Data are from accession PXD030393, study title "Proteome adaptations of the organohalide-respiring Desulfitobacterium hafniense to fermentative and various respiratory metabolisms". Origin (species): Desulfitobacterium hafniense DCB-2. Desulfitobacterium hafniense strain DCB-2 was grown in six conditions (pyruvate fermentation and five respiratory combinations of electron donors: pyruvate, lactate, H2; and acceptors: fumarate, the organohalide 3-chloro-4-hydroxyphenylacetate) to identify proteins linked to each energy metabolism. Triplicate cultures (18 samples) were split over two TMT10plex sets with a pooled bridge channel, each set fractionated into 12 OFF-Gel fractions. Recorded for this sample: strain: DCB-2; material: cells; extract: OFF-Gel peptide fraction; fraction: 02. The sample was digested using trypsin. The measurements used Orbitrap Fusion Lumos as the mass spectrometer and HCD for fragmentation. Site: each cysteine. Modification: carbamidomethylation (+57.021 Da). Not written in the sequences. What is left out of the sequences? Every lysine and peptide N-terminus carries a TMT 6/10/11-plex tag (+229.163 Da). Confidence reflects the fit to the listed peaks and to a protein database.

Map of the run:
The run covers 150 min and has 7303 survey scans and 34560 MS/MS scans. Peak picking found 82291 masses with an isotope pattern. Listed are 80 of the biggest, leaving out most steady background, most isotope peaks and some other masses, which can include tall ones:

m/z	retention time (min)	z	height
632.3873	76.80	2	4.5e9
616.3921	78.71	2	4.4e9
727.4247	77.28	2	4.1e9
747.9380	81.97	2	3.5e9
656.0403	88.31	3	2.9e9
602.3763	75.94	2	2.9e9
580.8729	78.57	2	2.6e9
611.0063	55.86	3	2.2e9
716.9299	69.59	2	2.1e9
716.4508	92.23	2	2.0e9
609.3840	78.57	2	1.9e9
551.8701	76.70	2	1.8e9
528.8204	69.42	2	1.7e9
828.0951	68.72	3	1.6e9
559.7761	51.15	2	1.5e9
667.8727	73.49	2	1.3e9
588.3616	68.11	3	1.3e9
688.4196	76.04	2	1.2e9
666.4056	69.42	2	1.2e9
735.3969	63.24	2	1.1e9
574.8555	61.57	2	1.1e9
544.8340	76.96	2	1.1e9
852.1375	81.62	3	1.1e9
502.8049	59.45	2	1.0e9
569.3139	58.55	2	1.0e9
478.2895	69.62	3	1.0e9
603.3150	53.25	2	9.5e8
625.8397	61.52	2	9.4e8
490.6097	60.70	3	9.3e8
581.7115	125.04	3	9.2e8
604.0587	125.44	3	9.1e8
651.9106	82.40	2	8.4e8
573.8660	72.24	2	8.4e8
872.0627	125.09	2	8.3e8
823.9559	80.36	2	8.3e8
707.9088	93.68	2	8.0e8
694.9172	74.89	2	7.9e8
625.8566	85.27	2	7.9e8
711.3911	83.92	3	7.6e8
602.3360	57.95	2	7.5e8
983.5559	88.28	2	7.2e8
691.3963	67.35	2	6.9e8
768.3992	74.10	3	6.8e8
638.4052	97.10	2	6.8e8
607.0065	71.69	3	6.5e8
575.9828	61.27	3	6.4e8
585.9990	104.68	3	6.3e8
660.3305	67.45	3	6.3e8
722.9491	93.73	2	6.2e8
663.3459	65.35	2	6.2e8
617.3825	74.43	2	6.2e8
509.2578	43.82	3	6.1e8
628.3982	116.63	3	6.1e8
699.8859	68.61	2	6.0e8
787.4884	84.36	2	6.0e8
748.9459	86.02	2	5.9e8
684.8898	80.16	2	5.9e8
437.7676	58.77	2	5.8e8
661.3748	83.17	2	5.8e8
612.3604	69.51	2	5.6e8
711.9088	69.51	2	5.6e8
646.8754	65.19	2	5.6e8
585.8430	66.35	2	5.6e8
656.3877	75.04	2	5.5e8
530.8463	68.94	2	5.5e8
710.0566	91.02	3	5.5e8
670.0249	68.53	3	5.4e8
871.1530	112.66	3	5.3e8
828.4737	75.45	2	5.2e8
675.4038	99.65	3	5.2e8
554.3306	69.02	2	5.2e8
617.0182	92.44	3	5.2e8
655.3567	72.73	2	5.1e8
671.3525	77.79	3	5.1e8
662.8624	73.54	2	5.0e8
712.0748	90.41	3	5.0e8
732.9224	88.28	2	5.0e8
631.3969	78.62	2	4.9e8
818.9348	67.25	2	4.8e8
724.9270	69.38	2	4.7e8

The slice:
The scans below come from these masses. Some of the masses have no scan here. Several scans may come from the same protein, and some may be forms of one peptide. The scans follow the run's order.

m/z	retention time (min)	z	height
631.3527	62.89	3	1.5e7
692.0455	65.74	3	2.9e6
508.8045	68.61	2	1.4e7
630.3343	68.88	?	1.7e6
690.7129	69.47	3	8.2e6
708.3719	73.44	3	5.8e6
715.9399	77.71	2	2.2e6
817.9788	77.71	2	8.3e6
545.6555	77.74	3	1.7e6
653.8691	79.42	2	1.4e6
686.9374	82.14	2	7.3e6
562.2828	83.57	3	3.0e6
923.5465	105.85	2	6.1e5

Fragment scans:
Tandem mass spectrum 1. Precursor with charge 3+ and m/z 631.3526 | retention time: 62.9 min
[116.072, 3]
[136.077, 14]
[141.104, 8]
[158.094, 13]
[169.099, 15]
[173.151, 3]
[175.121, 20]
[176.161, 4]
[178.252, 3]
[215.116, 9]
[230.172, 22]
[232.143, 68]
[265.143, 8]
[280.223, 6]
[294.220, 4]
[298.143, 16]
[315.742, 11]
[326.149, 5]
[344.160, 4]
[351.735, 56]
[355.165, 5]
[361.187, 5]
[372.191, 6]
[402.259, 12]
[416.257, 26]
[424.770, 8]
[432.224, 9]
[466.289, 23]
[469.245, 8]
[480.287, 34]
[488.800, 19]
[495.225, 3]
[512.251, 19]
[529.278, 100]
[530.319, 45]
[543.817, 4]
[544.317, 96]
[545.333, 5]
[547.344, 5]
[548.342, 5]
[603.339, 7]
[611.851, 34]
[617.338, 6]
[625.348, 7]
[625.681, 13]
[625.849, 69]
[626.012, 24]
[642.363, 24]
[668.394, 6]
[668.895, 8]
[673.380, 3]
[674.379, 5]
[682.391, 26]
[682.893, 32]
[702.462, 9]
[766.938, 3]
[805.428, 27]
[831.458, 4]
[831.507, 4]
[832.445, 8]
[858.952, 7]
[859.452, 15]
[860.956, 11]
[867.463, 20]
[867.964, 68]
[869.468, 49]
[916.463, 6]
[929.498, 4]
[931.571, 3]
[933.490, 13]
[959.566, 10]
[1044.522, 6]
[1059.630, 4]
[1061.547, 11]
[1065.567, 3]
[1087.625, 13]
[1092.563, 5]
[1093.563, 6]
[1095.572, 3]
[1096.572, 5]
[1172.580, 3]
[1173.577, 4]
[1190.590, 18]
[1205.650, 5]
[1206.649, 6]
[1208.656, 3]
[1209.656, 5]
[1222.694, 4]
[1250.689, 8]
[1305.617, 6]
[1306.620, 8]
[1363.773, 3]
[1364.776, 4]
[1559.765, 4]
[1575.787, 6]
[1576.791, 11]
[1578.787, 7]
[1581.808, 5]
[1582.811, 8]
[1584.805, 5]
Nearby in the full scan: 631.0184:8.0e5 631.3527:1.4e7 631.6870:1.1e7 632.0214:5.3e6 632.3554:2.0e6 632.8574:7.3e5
Peaks accounted for: 175.121 is y1; 232.143 is y2; 361.187 is y3; 432.224 is y4; 529.278 is y5; 265.143 is y5^2; 642.363 is y6; 805.428 is y7; 933.490 is y8; 1061.547 is y9; 1190.590 is y10; 1305.617 is y11; 294.220 is b1^2; 702.462 is b2; 351.735 is b2^2; 831.507 is b3; 416.257 is b3^2; 959.566 is b4; 480.287 is b4^2; 1087.625 is b5; 544.317 is b5^2; 1250.689 is b6; 625.849 is b6^2; 1363.773 is b7; 682.391 is b7^2; 158.094 is y1-17; 215.116 is y2-17; 344.160 is y3-17; 512.251 is y5-17; 916.463 is y8-17; 1044.522 is y9-17; 1172.580 is y10-18; 617.338 is b6-17^2; 673.380 is b7-18^2; 931.571 is a4; 1059.630 is a5; 1222.694 is a6; 625.348 is parent-18^3; 625.681 is parent-17^3; 141.104 is internal-PA-28; 169.099 is internal-PA; 298.143 is internal-PAE; 355.165 is internal-PAEG; 136.077 is imm Y; 230.172 is tag ion; 626.012 is parent-17^3 iso1; 682.893 is b7^2 iso1; 1173.577 is y10-18 iso1; 1306.620 is y11 iso1; 1364.776 is b7 iso1
ID: KDEQQYIPAEGR
Confidence: 99%
From: Transcriptional regulator, XRE family (Dhaf_1034, B8FZM0)

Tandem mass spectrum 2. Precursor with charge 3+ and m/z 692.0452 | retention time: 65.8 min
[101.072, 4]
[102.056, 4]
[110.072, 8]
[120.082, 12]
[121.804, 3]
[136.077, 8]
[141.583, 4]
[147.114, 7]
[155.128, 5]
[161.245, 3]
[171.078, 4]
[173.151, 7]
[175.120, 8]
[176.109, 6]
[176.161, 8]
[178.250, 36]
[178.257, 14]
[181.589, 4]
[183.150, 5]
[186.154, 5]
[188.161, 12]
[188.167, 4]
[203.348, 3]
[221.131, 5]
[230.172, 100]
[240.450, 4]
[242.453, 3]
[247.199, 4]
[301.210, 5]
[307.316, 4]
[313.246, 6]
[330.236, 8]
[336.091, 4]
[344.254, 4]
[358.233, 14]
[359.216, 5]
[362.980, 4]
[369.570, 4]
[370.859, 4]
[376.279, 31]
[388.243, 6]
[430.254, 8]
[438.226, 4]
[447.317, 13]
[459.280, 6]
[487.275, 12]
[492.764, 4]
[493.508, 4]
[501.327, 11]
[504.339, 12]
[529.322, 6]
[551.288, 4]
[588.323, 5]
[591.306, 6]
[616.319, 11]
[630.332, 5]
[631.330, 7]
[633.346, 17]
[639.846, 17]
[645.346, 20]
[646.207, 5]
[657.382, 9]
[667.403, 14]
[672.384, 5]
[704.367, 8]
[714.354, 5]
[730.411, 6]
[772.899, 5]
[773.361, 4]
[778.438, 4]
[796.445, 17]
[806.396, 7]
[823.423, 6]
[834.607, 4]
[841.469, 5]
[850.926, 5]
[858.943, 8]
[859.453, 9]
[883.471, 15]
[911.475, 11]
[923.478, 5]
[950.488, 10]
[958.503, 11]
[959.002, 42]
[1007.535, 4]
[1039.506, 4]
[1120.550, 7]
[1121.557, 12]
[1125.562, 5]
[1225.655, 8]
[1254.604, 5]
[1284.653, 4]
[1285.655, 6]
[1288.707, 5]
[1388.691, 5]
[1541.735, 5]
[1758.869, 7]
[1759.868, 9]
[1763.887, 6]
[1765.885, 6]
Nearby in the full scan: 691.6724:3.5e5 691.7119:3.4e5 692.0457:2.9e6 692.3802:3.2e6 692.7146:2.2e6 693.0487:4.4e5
Peaks accounted for: 376.279 is y1; 504.339 is y2; 667.403 is y3; 796.445 is y4; 911.475 is y5; 358.233 is b1; 487.275 is b2; 616.319 is b3; 806.396 is b4; 639.846 is b6^2; 704.367 is b7^2; 778.438 is y4-18; 631.330 is b6-17^2; 330.236 is a1; 459.280 is a2; 588.323 is a3; 101.072 is imm Q; 102.056 is imm E; 136.077 is imm Y; 230.172 is tag ion
ID: QEEW(kyn)KDEYQK
Confidence: 90%
From: Ferric uptake regulator, Fur family (Dhaf_2982, B8FYT2)

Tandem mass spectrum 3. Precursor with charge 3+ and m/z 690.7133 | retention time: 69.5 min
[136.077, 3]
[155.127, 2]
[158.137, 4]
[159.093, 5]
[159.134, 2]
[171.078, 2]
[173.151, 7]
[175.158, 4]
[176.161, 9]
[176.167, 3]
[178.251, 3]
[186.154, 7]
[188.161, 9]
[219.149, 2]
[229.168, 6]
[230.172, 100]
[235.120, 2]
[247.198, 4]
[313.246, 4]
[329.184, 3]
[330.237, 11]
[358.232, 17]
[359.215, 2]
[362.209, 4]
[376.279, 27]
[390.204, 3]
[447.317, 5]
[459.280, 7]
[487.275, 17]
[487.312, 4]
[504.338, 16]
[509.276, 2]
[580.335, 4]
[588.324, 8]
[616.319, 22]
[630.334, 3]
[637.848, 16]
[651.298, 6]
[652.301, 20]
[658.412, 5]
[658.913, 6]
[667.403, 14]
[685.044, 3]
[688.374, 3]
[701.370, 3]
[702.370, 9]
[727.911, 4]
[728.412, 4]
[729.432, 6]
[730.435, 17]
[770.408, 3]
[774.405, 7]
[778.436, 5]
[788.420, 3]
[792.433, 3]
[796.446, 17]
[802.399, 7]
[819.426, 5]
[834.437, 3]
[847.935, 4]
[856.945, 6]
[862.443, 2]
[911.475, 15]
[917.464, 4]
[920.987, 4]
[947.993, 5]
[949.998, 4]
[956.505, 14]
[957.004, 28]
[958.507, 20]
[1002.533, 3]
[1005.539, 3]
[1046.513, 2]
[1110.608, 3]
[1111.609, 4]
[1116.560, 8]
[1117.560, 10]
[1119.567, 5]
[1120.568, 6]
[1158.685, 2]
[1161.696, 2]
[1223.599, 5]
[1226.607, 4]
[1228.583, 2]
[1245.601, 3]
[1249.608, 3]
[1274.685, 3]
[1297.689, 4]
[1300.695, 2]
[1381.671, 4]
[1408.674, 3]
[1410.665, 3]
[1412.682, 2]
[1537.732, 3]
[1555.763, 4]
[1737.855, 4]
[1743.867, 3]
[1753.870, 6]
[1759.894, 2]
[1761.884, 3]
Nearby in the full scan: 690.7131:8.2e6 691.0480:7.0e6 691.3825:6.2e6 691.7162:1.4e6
Relative to scan 2, this peptide measures about 4.00 Da lighter. Recurring here: that scan's b1, b2, b3, y1, y2, y3, y4 and y5. Shifted by that mass, divided by the ion's charge: that scan's b4 to 802.399, b6^2 to 637.848, b7^2 to 702.370.
Peaks accounted for: 376.279 is y1; 504.338 is y2; 667.403 is y3; 796.446 is y4; 911.475 is y5; 727.911 is y7^2; 792.433 is y8^2; 358.232 is b1; 487.275 is b2; 616.319 is b3; 802.399 is b4; 580.335 is b5^2; 1274.685 is b6; 637.848 is b6^2; 702.370 is b7^2; 847.935 is b9^2; 487.312 is y2-17; 778.436 is y4-18; 330.237 is a1; 459.280 is a2; 588.324 is a3; 774.405 is a4; 685.044 is parent-17^3; 788.420 is internal-EWKD; 136.077 is imm Y; 159.093 is imm W; 230.172 is tag ion; 728.412 is y7^2 iso1
ID: QEEWKDEYQK
Confidence: 99%
From: Ferric uptake regulator, Fur family (Dhaf_2982, B8FYT2)

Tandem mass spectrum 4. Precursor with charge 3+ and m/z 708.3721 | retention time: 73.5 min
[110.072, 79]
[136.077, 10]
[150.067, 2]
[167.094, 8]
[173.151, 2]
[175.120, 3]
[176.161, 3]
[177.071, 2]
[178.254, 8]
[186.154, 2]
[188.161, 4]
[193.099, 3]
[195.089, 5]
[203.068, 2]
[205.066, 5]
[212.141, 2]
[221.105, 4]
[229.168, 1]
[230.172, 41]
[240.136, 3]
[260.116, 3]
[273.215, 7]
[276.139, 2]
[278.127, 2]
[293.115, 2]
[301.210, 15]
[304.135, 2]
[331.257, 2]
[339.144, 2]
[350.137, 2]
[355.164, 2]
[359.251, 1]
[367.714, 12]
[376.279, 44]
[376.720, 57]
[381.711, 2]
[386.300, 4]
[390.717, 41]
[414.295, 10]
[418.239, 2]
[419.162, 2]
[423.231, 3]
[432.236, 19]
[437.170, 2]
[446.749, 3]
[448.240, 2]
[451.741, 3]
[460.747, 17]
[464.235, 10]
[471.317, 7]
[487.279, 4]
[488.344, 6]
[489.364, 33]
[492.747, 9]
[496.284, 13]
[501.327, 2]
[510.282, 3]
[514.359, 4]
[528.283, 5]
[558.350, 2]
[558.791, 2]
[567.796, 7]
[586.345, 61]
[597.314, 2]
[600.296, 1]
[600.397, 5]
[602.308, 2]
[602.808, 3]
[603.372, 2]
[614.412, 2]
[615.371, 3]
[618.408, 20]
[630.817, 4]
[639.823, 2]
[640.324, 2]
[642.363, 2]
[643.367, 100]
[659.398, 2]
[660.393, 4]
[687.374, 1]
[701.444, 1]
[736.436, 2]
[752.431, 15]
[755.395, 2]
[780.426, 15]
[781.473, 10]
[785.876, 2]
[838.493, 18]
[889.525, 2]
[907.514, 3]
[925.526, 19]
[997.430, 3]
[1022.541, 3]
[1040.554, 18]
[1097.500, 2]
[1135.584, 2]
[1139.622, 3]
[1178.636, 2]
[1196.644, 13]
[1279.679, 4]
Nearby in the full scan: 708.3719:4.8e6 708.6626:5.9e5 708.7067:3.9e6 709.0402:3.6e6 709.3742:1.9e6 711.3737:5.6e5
Peaks accounted for: 376.279 is y1; 489.364 is y2; 618.408 is y3; 781.473 is y4; 838.493 is y5; 925.526 is y6; 1040.554 is y7; 1139.622 is y8; 1196.644 is y9; 301.210 is b1; 414.295 is b2; 471.317 is b3; 586.345 is b4; 643.367 is b5; 780.426 is b6; 390.717 is b6^2; 464.235 is b7^2; 492.747 is b8^2; 359.251 is y1-17; 600.397 is y3-18; 907.514 is y6-18; 1022.541 is y7-18; 1178.636 is y9-18; 1279.679 is y10-64; 381.711 is b6-18^2; 273.215 is a1; 386.300 is a2; 558.350 is a4; 615.371 is a5; 752.431 is a6; 167.094 is internal-GH-28; 177.071 is internal-M(ox)G-28; 195.089 is internal-GH; 203.068 is internal-DS; 205.066 is internal-M(ox)G; 293.115 is internal-YE; 304.135 is internal-M(ox)GV; 350.137 is internal-GYE; 419.162 is internal-M(ox)GVD; 437.170 is internal-SGYE; 110.072 is imm H; 136.077 is imm Y; 230.172 is tag ion
ID: ALGDGHM(ox)GVDSGYEIK
Confidence: 99%
From: Uncharacterized protein (Dhaf_1093, B8FZS9)

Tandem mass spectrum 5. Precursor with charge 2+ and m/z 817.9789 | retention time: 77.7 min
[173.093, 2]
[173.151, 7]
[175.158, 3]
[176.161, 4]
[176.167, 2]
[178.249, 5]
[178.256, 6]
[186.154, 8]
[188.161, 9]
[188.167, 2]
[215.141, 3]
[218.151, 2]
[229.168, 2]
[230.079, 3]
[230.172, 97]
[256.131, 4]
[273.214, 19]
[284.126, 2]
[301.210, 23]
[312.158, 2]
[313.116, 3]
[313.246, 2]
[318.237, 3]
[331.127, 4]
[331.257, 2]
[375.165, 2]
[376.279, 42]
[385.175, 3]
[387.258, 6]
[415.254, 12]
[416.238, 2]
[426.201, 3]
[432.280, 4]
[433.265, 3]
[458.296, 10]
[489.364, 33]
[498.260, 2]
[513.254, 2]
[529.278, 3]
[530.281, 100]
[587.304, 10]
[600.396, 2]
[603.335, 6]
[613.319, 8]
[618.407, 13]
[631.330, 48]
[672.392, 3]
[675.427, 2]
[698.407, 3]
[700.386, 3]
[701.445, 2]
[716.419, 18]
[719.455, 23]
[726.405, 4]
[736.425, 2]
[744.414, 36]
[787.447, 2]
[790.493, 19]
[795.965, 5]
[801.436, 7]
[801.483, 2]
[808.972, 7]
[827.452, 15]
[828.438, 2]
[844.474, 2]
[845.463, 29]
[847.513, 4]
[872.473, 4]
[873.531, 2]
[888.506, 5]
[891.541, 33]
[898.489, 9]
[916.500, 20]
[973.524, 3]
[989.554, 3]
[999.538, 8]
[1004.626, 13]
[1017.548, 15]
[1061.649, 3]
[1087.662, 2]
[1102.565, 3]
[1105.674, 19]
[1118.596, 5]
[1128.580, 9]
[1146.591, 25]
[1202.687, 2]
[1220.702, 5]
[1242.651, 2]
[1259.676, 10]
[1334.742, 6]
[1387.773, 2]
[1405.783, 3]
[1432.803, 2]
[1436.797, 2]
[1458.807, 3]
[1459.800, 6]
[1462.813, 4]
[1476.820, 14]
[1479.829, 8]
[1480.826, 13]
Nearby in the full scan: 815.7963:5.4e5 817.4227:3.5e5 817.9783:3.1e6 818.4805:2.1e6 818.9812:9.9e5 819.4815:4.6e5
Peaks accounted for: 376.279 is y1; 489.364 is y2; 618.407 is y3; 719.455 is y4; 790.493 is y5; 891.541 is y6; 1004.626 is y7; 1105.674 is y8; 1220.702 is y9; 1334.742 is y10; 301.210 is b1; 415.254 is b2; 530.281 is b3; 631.330 is b4; 744.414 is b5; 845.463 is b6; 916.500 is b7; 1017.548 is b8; 1146.591 is b9; 1259.676 is b10; 600.396 is y3-18; 701.445 is y4-18; 873.531 is y6-18; 1087.662 is y8-18; 1202.687 is y9-18; 513.254 is b3-17; 613.319 is b4-18; 726.405 is b5-18; 827.452 is b6-18; 828.438 is b6-17; 898.489 is b7-18; 999.538 is b8-18; 1128.580 is b9-18; 1242.651 is b10-17; 273.214 is a1; 387.258 is a2; 603.335 is a4; 716.419 is a5; 888.506 is a7; 989.554 is a8; 1118.596 is a9; 808.972 is parent-18^2; 173.093 is internal-TA; 215.141 is internal-TI; 230.079 is internal-ND; 313.116 is internal-NDT-18; 331.127 is internal-NDT; 230.172 is tag ion
ID: ANDTITATELK
Confidence: 99%
From: Prevent-host-death family protein (Dhaf_4056, B8FT50)

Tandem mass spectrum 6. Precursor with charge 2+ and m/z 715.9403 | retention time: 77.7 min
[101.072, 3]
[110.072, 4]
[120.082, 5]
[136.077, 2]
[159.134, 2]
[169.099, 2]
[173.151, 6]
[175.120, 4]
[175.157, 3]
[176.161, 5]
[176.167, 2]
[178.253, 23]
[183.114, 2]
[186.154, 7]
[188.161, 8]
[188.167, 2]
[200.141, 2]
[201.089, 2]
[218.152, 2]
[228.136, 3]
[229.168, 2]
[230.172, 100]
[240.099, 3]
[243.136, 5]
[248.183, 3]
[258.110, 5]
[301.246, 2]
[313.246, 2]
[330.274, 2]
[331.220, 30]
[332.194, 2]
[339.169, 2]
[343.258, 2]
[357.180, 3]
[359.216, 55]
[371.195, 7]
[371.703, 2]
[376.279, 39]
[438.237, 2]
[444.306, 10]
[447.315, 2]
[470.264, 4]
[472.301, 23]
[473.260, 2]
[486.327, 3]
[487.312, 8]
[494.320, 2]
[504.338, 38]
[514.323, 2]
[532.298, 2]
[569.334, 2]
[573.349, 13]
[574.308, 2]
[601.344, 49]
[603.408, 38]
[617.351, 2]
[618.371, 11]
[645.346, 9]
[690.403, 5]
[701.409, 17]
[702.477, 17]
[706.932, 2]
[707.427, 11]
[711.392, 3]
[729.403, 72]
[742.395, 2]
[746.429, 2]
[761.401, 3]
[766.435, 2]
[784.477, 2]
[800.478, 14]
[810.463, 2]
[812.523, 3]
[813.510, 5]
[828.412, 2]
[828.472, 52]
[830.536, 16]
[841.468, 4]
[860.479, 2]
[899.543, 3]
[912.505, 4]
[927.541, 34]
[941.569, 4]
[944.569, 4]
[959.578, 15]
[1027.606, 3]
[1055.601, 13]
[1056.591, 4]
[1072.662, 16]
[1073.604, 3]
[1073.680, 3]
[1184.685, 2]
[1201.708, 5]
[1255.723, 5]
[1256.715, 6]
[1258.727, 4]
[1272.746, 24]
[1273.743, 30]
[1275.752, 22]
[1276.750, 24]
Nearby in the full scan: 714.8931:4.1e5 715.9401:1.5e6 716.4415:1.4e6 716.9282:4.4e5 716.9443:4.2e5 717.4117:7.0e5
Peaks accounted for: 376.279 is y1; 504.338 is y2; 603.408 is y3; 702.477 is y4; 830.536 is y5; 959.578 is y6; 1072.662 is y7; 359.216 is b1; 472.301 is b2; 601.344 is b3; 729.403 is b4; 828.472 is b5; 927.541 is b6; 1055.601 is b7; 486.327 is y2-18; 487.312 is y2-17; 813.510 is y5-17; 941.569 is y6-18; 711.392 is b4-18; 810.463 is b5-18; 331.220 is a1; 444.306 is a2; 573.349 is a3; 701.409 is a4; 800.478 is a5; 899.543 is a6; 1027.606 is a7; 706.932 is parent-18^2; 707.427 is parent-17^2; 200.141 is internal-QV-28; 228.136 is internal-QV; 240.099 is internal-EQ-18; 243.136 is internal-LE; 258.110 is internal-EQ; 339.169 is internal-EQV-18; 357.180 is internal-EQV; 371.195 is internal-LEQ; 470.264 is internal-LEQV; 101.072 is imm Q; 230.172 is tag ion
ID: ELEQVVQK
Confidence: 99%
From: Uncharacterized protein (Dhaf_1093, B8FZS9)

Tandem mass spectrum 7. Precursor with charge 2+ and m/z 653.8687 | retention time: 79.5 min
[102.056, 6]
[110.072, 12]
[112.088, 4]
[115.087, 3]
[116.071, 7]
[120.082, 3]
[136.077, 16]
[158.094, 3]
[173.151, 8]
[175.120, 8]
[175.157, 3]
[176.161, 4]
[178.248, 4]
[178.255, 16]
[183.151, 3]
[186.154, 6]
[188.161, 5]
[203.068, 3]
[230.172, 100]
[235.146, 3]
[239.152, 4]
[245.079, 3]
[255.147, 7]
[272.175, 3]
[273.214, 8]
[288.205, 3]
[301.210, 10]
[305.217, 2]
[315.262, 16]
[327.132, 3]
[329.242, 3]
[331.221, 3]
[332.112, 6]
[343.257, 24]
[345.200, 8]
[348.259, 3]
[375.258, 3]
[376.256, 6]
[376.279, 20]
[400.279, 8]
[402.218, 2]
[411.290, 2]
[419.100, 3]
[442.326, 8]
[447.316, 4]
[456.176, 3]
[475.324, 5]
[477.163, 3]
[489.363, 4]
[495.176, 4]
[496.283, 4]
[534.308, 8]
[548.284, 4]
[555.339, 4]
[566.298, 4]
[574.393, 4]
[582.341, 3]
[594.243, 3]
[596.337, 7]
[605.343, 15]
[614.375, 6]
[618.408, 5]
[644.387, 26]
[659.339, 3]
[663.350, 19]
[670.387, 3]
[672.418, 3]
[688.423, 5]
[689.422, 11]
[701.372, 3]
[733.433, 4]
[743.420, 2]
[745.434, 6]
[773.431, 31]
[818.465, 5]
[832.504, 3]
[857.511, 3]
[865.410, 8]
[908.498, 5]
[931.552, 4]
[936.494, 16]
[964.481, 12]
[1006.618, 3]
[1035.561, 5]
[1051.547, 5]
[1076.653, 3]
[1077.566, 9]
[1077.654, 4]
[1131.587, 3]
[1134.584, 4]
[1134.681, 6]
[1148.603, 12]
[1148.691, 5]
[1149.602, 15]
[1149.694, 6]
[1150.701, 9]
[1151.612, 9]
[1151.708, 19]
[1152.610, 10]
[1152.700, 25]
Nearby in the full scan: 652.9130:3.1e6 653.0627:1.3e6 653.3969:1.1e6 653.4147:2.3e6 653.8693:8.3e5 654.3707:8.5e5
Peaks accounted for: 116.071 is y1; 272.175 is y2; 534.308 is y4; 663.350 is y5; 865.410 is y7; 964.481 is y8; 343.257 is b1; 442.326 is b2; 644.387 is b4; 773.431 is b5; 936.494 is b6; 1035.561 is b7; 596.337 is b8^2; 255.147 is y2-17; 315.262 is a1; 745.434 is a5; 908.498 is a6; 332.112 is internal-SDE; 495.176 is internal-SDEY; 548.284 is internal-EYVR; 102.056 is imm E; 112.088 is imm R-17; 136.077 is imm Y; 230.172 is tag ion
ID: LVSDEYVRP
Confidence: 99%
From: Uncharacterized protein (Dhaf_1093, B8FZS9)

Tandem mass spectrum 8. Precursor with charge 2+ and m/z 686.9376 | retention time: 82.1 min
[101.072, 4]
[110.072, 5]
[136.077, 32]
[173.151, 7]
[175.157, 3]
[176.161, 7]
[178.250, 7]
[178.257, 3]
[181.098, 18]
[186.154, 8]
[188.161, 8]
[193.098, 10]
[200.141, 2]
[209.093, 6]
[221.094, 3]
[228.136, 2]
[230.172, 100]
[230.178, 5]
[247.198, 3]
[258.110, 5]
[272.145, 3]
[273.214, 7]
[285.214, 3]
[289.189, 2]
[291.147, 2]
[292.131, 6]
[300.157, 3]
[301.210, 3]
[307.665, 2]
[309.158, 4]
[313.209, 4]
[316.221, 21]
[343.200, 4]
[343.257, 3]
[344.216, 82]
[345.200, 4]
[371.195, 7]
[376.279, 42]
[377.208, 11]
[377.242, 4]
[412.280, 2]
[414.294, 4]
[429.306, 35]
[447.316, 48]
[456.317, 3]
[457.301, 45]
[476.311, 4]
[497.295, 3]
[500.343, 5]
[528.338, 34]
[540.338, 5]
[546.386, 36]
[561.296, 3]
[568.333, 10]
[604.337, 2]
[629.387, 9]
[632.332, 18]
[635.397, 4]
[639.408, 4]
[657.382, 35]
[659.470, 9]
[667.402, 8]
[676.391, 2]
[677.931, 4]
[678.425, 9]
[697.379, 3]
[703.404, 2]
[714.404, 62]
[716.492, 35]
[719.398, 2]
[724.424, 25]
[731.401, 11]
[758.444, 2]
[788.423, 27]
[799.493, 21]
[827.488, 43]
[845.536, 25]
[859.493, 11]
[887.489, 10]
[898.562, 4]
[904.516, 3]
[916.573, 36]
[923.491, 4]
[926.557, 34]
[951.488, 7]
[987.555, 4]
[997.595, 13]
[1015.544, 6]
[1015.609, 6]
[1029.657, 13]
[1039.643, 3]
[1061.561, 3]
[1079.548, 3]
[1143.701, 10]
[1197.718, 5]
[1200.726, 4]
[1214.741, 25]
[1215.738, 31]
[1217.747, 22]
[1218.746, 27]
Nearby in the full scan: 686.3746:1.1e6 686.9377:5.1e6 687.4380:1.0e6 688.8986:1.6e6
Peaks accounted for: 376.279 is y1; 447.316 is y2; 546.386 is y3; 659.470 is y4; 716.492 is y5; 845.536 is y6; 916.573 is y7; 1029.657 is y8; 344.216 is b1; 457.301 is b2; 528.338 is b3; 657.382 is b4; 714.404 is b5; 827.488 is b6; 926.557 is b7; 997.595 is b8; 898.562 is y7-18; 697.379 is b5-17; 316.221 is a1; 429.306 is a2; 500.343 is a3; 629.387 is a4; 799.493 is a6; 677.931 is parent-18^2; 678.425 is parent-17^2; 258.110 is internal-AEG; 300.157 is internal-EGI; 371.195 is internal-IAEG; 230.172 is tag ion
ID: NIAEGIVAK
Confidence: 99%
From: Elongation factor G (fusA, B8G1W3)

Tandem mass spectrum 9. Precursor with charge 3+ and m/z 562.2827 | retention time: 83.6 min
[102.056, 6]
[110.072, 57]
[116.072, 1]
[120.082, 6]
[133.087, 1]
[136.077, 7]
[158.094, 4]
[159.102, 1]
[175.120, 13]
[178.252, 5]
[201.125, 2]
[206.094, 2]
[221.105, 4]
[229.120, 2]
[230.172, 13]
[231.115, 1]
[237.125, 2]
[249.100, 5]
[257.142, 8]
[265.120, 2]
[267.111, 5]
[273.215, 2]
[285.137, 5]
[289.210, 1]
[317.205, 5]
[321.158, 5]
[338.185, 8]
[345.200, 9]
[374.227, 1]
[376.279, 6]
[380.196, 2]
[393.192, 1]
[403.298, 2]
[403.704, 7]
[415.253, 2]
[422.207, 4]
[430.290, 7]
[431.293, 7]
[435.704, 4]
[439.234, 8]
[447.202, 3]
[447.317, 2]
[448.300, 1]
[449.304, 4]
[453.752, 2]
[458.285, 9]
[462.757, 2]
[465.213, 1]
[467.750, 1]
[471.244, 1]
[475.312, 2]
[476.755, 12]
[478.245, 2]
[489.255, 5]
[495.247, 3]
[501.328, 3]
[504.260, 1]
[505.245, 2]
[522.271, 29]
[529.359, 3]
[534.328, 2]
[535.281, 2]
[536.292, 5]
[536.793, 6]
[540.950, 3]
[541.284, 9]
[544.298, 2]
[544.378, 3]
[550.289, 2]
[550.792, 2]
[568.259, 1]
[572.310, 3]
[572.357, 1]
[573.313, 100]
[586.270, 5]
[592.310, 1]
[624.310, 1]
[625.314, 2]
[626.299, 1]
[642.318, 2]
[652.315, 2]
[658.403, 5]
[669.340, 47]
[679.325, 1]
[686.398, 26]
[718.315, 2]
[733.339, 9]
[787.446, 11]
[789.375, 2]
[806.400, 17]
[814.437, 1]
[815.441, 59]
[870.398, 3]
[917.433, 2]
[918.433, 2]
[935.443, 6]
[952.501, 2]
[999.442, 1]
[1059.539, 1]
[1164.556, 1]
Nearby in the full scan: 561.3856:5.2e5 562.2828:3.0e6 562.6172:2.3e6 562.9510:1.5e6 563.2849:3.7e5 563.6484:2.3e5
Peaks accounted for: 175.120 is y1; 338.185 is y2; 439.234 is y3; 586.270 is y4; 733.339 is y5; 870.398 is y6; 435.704 is y6^2; 999.442 is y7; 345.200 is b1; 458.285 is b2; 573.313 is b3; 686.398 is b4; 815.441 is b5; 952.501 is b6; 476.755 is b6^2; 550.289 is b7^2; 158.094 is y1-17; 321.158 is y2-17; 422.207 is y3-17; 522.271 is y4-64; 568.259 is y4-18; 669.340 is y5-64; 806.400 is y6-64; 403.704 is y6-64^2; 935.443 is y7-64; 467.750 is b6-18^2; 541.284 is b7-18^2; 317.205 is a1; 430.290 is a2; 658.403 is a4; 787.446 is a5; 540.950 is parent-64^3; 201.125 is internal-LD-28; 229.120 is internal-LD; 237.125 is internal-TY-28; 249.100 is internal-EH-18; 257.142 is internal-HF-28; 265.120 is internal-TY; 267.111 is internal-EH; 285.137 is internal-HF; 380.196 is internal-IEH; 102.056 is imm E; 110.072 is imm H; 120.082 is imm F; 136.077 is imm Y; 230.172 is tag ion; 550.792 is b7^2 iso1
ID: DLDIEHFM(ox)TYR
Confidence: 99%
From: Prevent-host-death family protein (Dhaf_4056, B8FT50)

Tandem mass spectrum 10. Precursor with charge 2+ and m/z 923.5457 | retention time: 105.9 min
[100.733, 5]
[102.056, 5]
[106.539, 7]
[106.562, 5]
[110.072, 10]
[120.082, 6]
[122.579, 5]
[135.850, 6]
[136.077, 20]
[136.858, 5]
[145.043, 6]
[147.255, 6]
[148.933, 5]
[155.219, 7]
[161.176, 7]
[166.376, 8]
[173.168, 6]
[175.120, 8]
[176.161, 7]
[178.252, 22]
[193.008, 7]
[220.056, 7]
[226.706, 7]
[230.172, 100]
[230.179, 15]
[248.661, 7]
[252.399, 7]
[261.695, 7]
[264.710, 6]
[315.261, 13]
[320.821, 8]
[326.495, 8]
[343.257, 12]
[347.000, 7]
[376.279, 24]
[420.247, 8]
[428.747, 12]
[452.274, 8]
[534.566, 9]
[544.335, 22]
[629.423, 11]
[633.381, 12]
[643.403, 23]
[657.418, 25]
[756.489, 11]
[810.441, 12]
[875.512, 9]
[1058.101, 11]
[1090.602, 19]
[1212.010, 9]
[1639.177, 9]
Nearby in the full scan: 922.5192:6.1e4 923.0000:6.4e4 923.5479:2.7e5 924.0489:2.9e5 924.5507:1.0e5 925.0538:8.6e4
Peaks accounted for: none made
ID: no reliable match

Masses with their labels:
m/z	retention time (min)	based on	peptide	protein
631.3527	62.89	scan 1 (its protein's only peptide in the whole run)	KDEQQYIPAEGR	Transcriptional regulator, XRE family (B8FZM0) (rests on one peptide)
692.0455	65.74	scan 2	QEEW(kyn)KDEYQK	Ferric uptake regulator, Fur family (B8FYT2)
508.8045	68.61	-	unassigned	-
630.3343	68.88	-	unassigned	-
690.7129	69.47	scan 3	QEEWKDEYQK	Ferric uptake regulator, Fur family (B8FYT2)
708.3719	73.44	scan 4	ALGDGHM(ox)GVDSGYEIK	Uncharacterized protein (B8FZS9)
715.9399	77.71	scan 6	ELEQVVQK	Uncharacterized protein (B8FZS9)
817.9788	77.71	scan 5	ANDTITATELK	Prevent-host-death family protein (B8FT50)
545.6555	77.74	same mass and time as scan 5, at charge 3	ANDTITATELK	Prevent-host-death family protein (B8FT50)
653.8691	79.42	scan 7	LVSDEYVRP	Uncharacterized protein (B8FZS9)
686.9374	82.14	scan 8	NIAEGIVAK	fusA
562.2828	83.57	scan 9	DLDIEHFM(ox)TYR	Prevent-host-death family protein (B8FT50)
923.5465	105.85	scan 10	unassigned	-

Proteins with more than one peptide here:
- Scans 4, 6 and 7: 3 peptides of Uncharacterized protein (Dhaf_1093, B8FZS9). These scans cover residues 20-27, 142-157 and 293-301 of its 301 residues.
- Scans 5 and 9: 2 peptides of Prevent-host-death family protein (Dhaf_4056, B8FT50). These scans cover residues 12-22 and 225-235 of its 257 residues.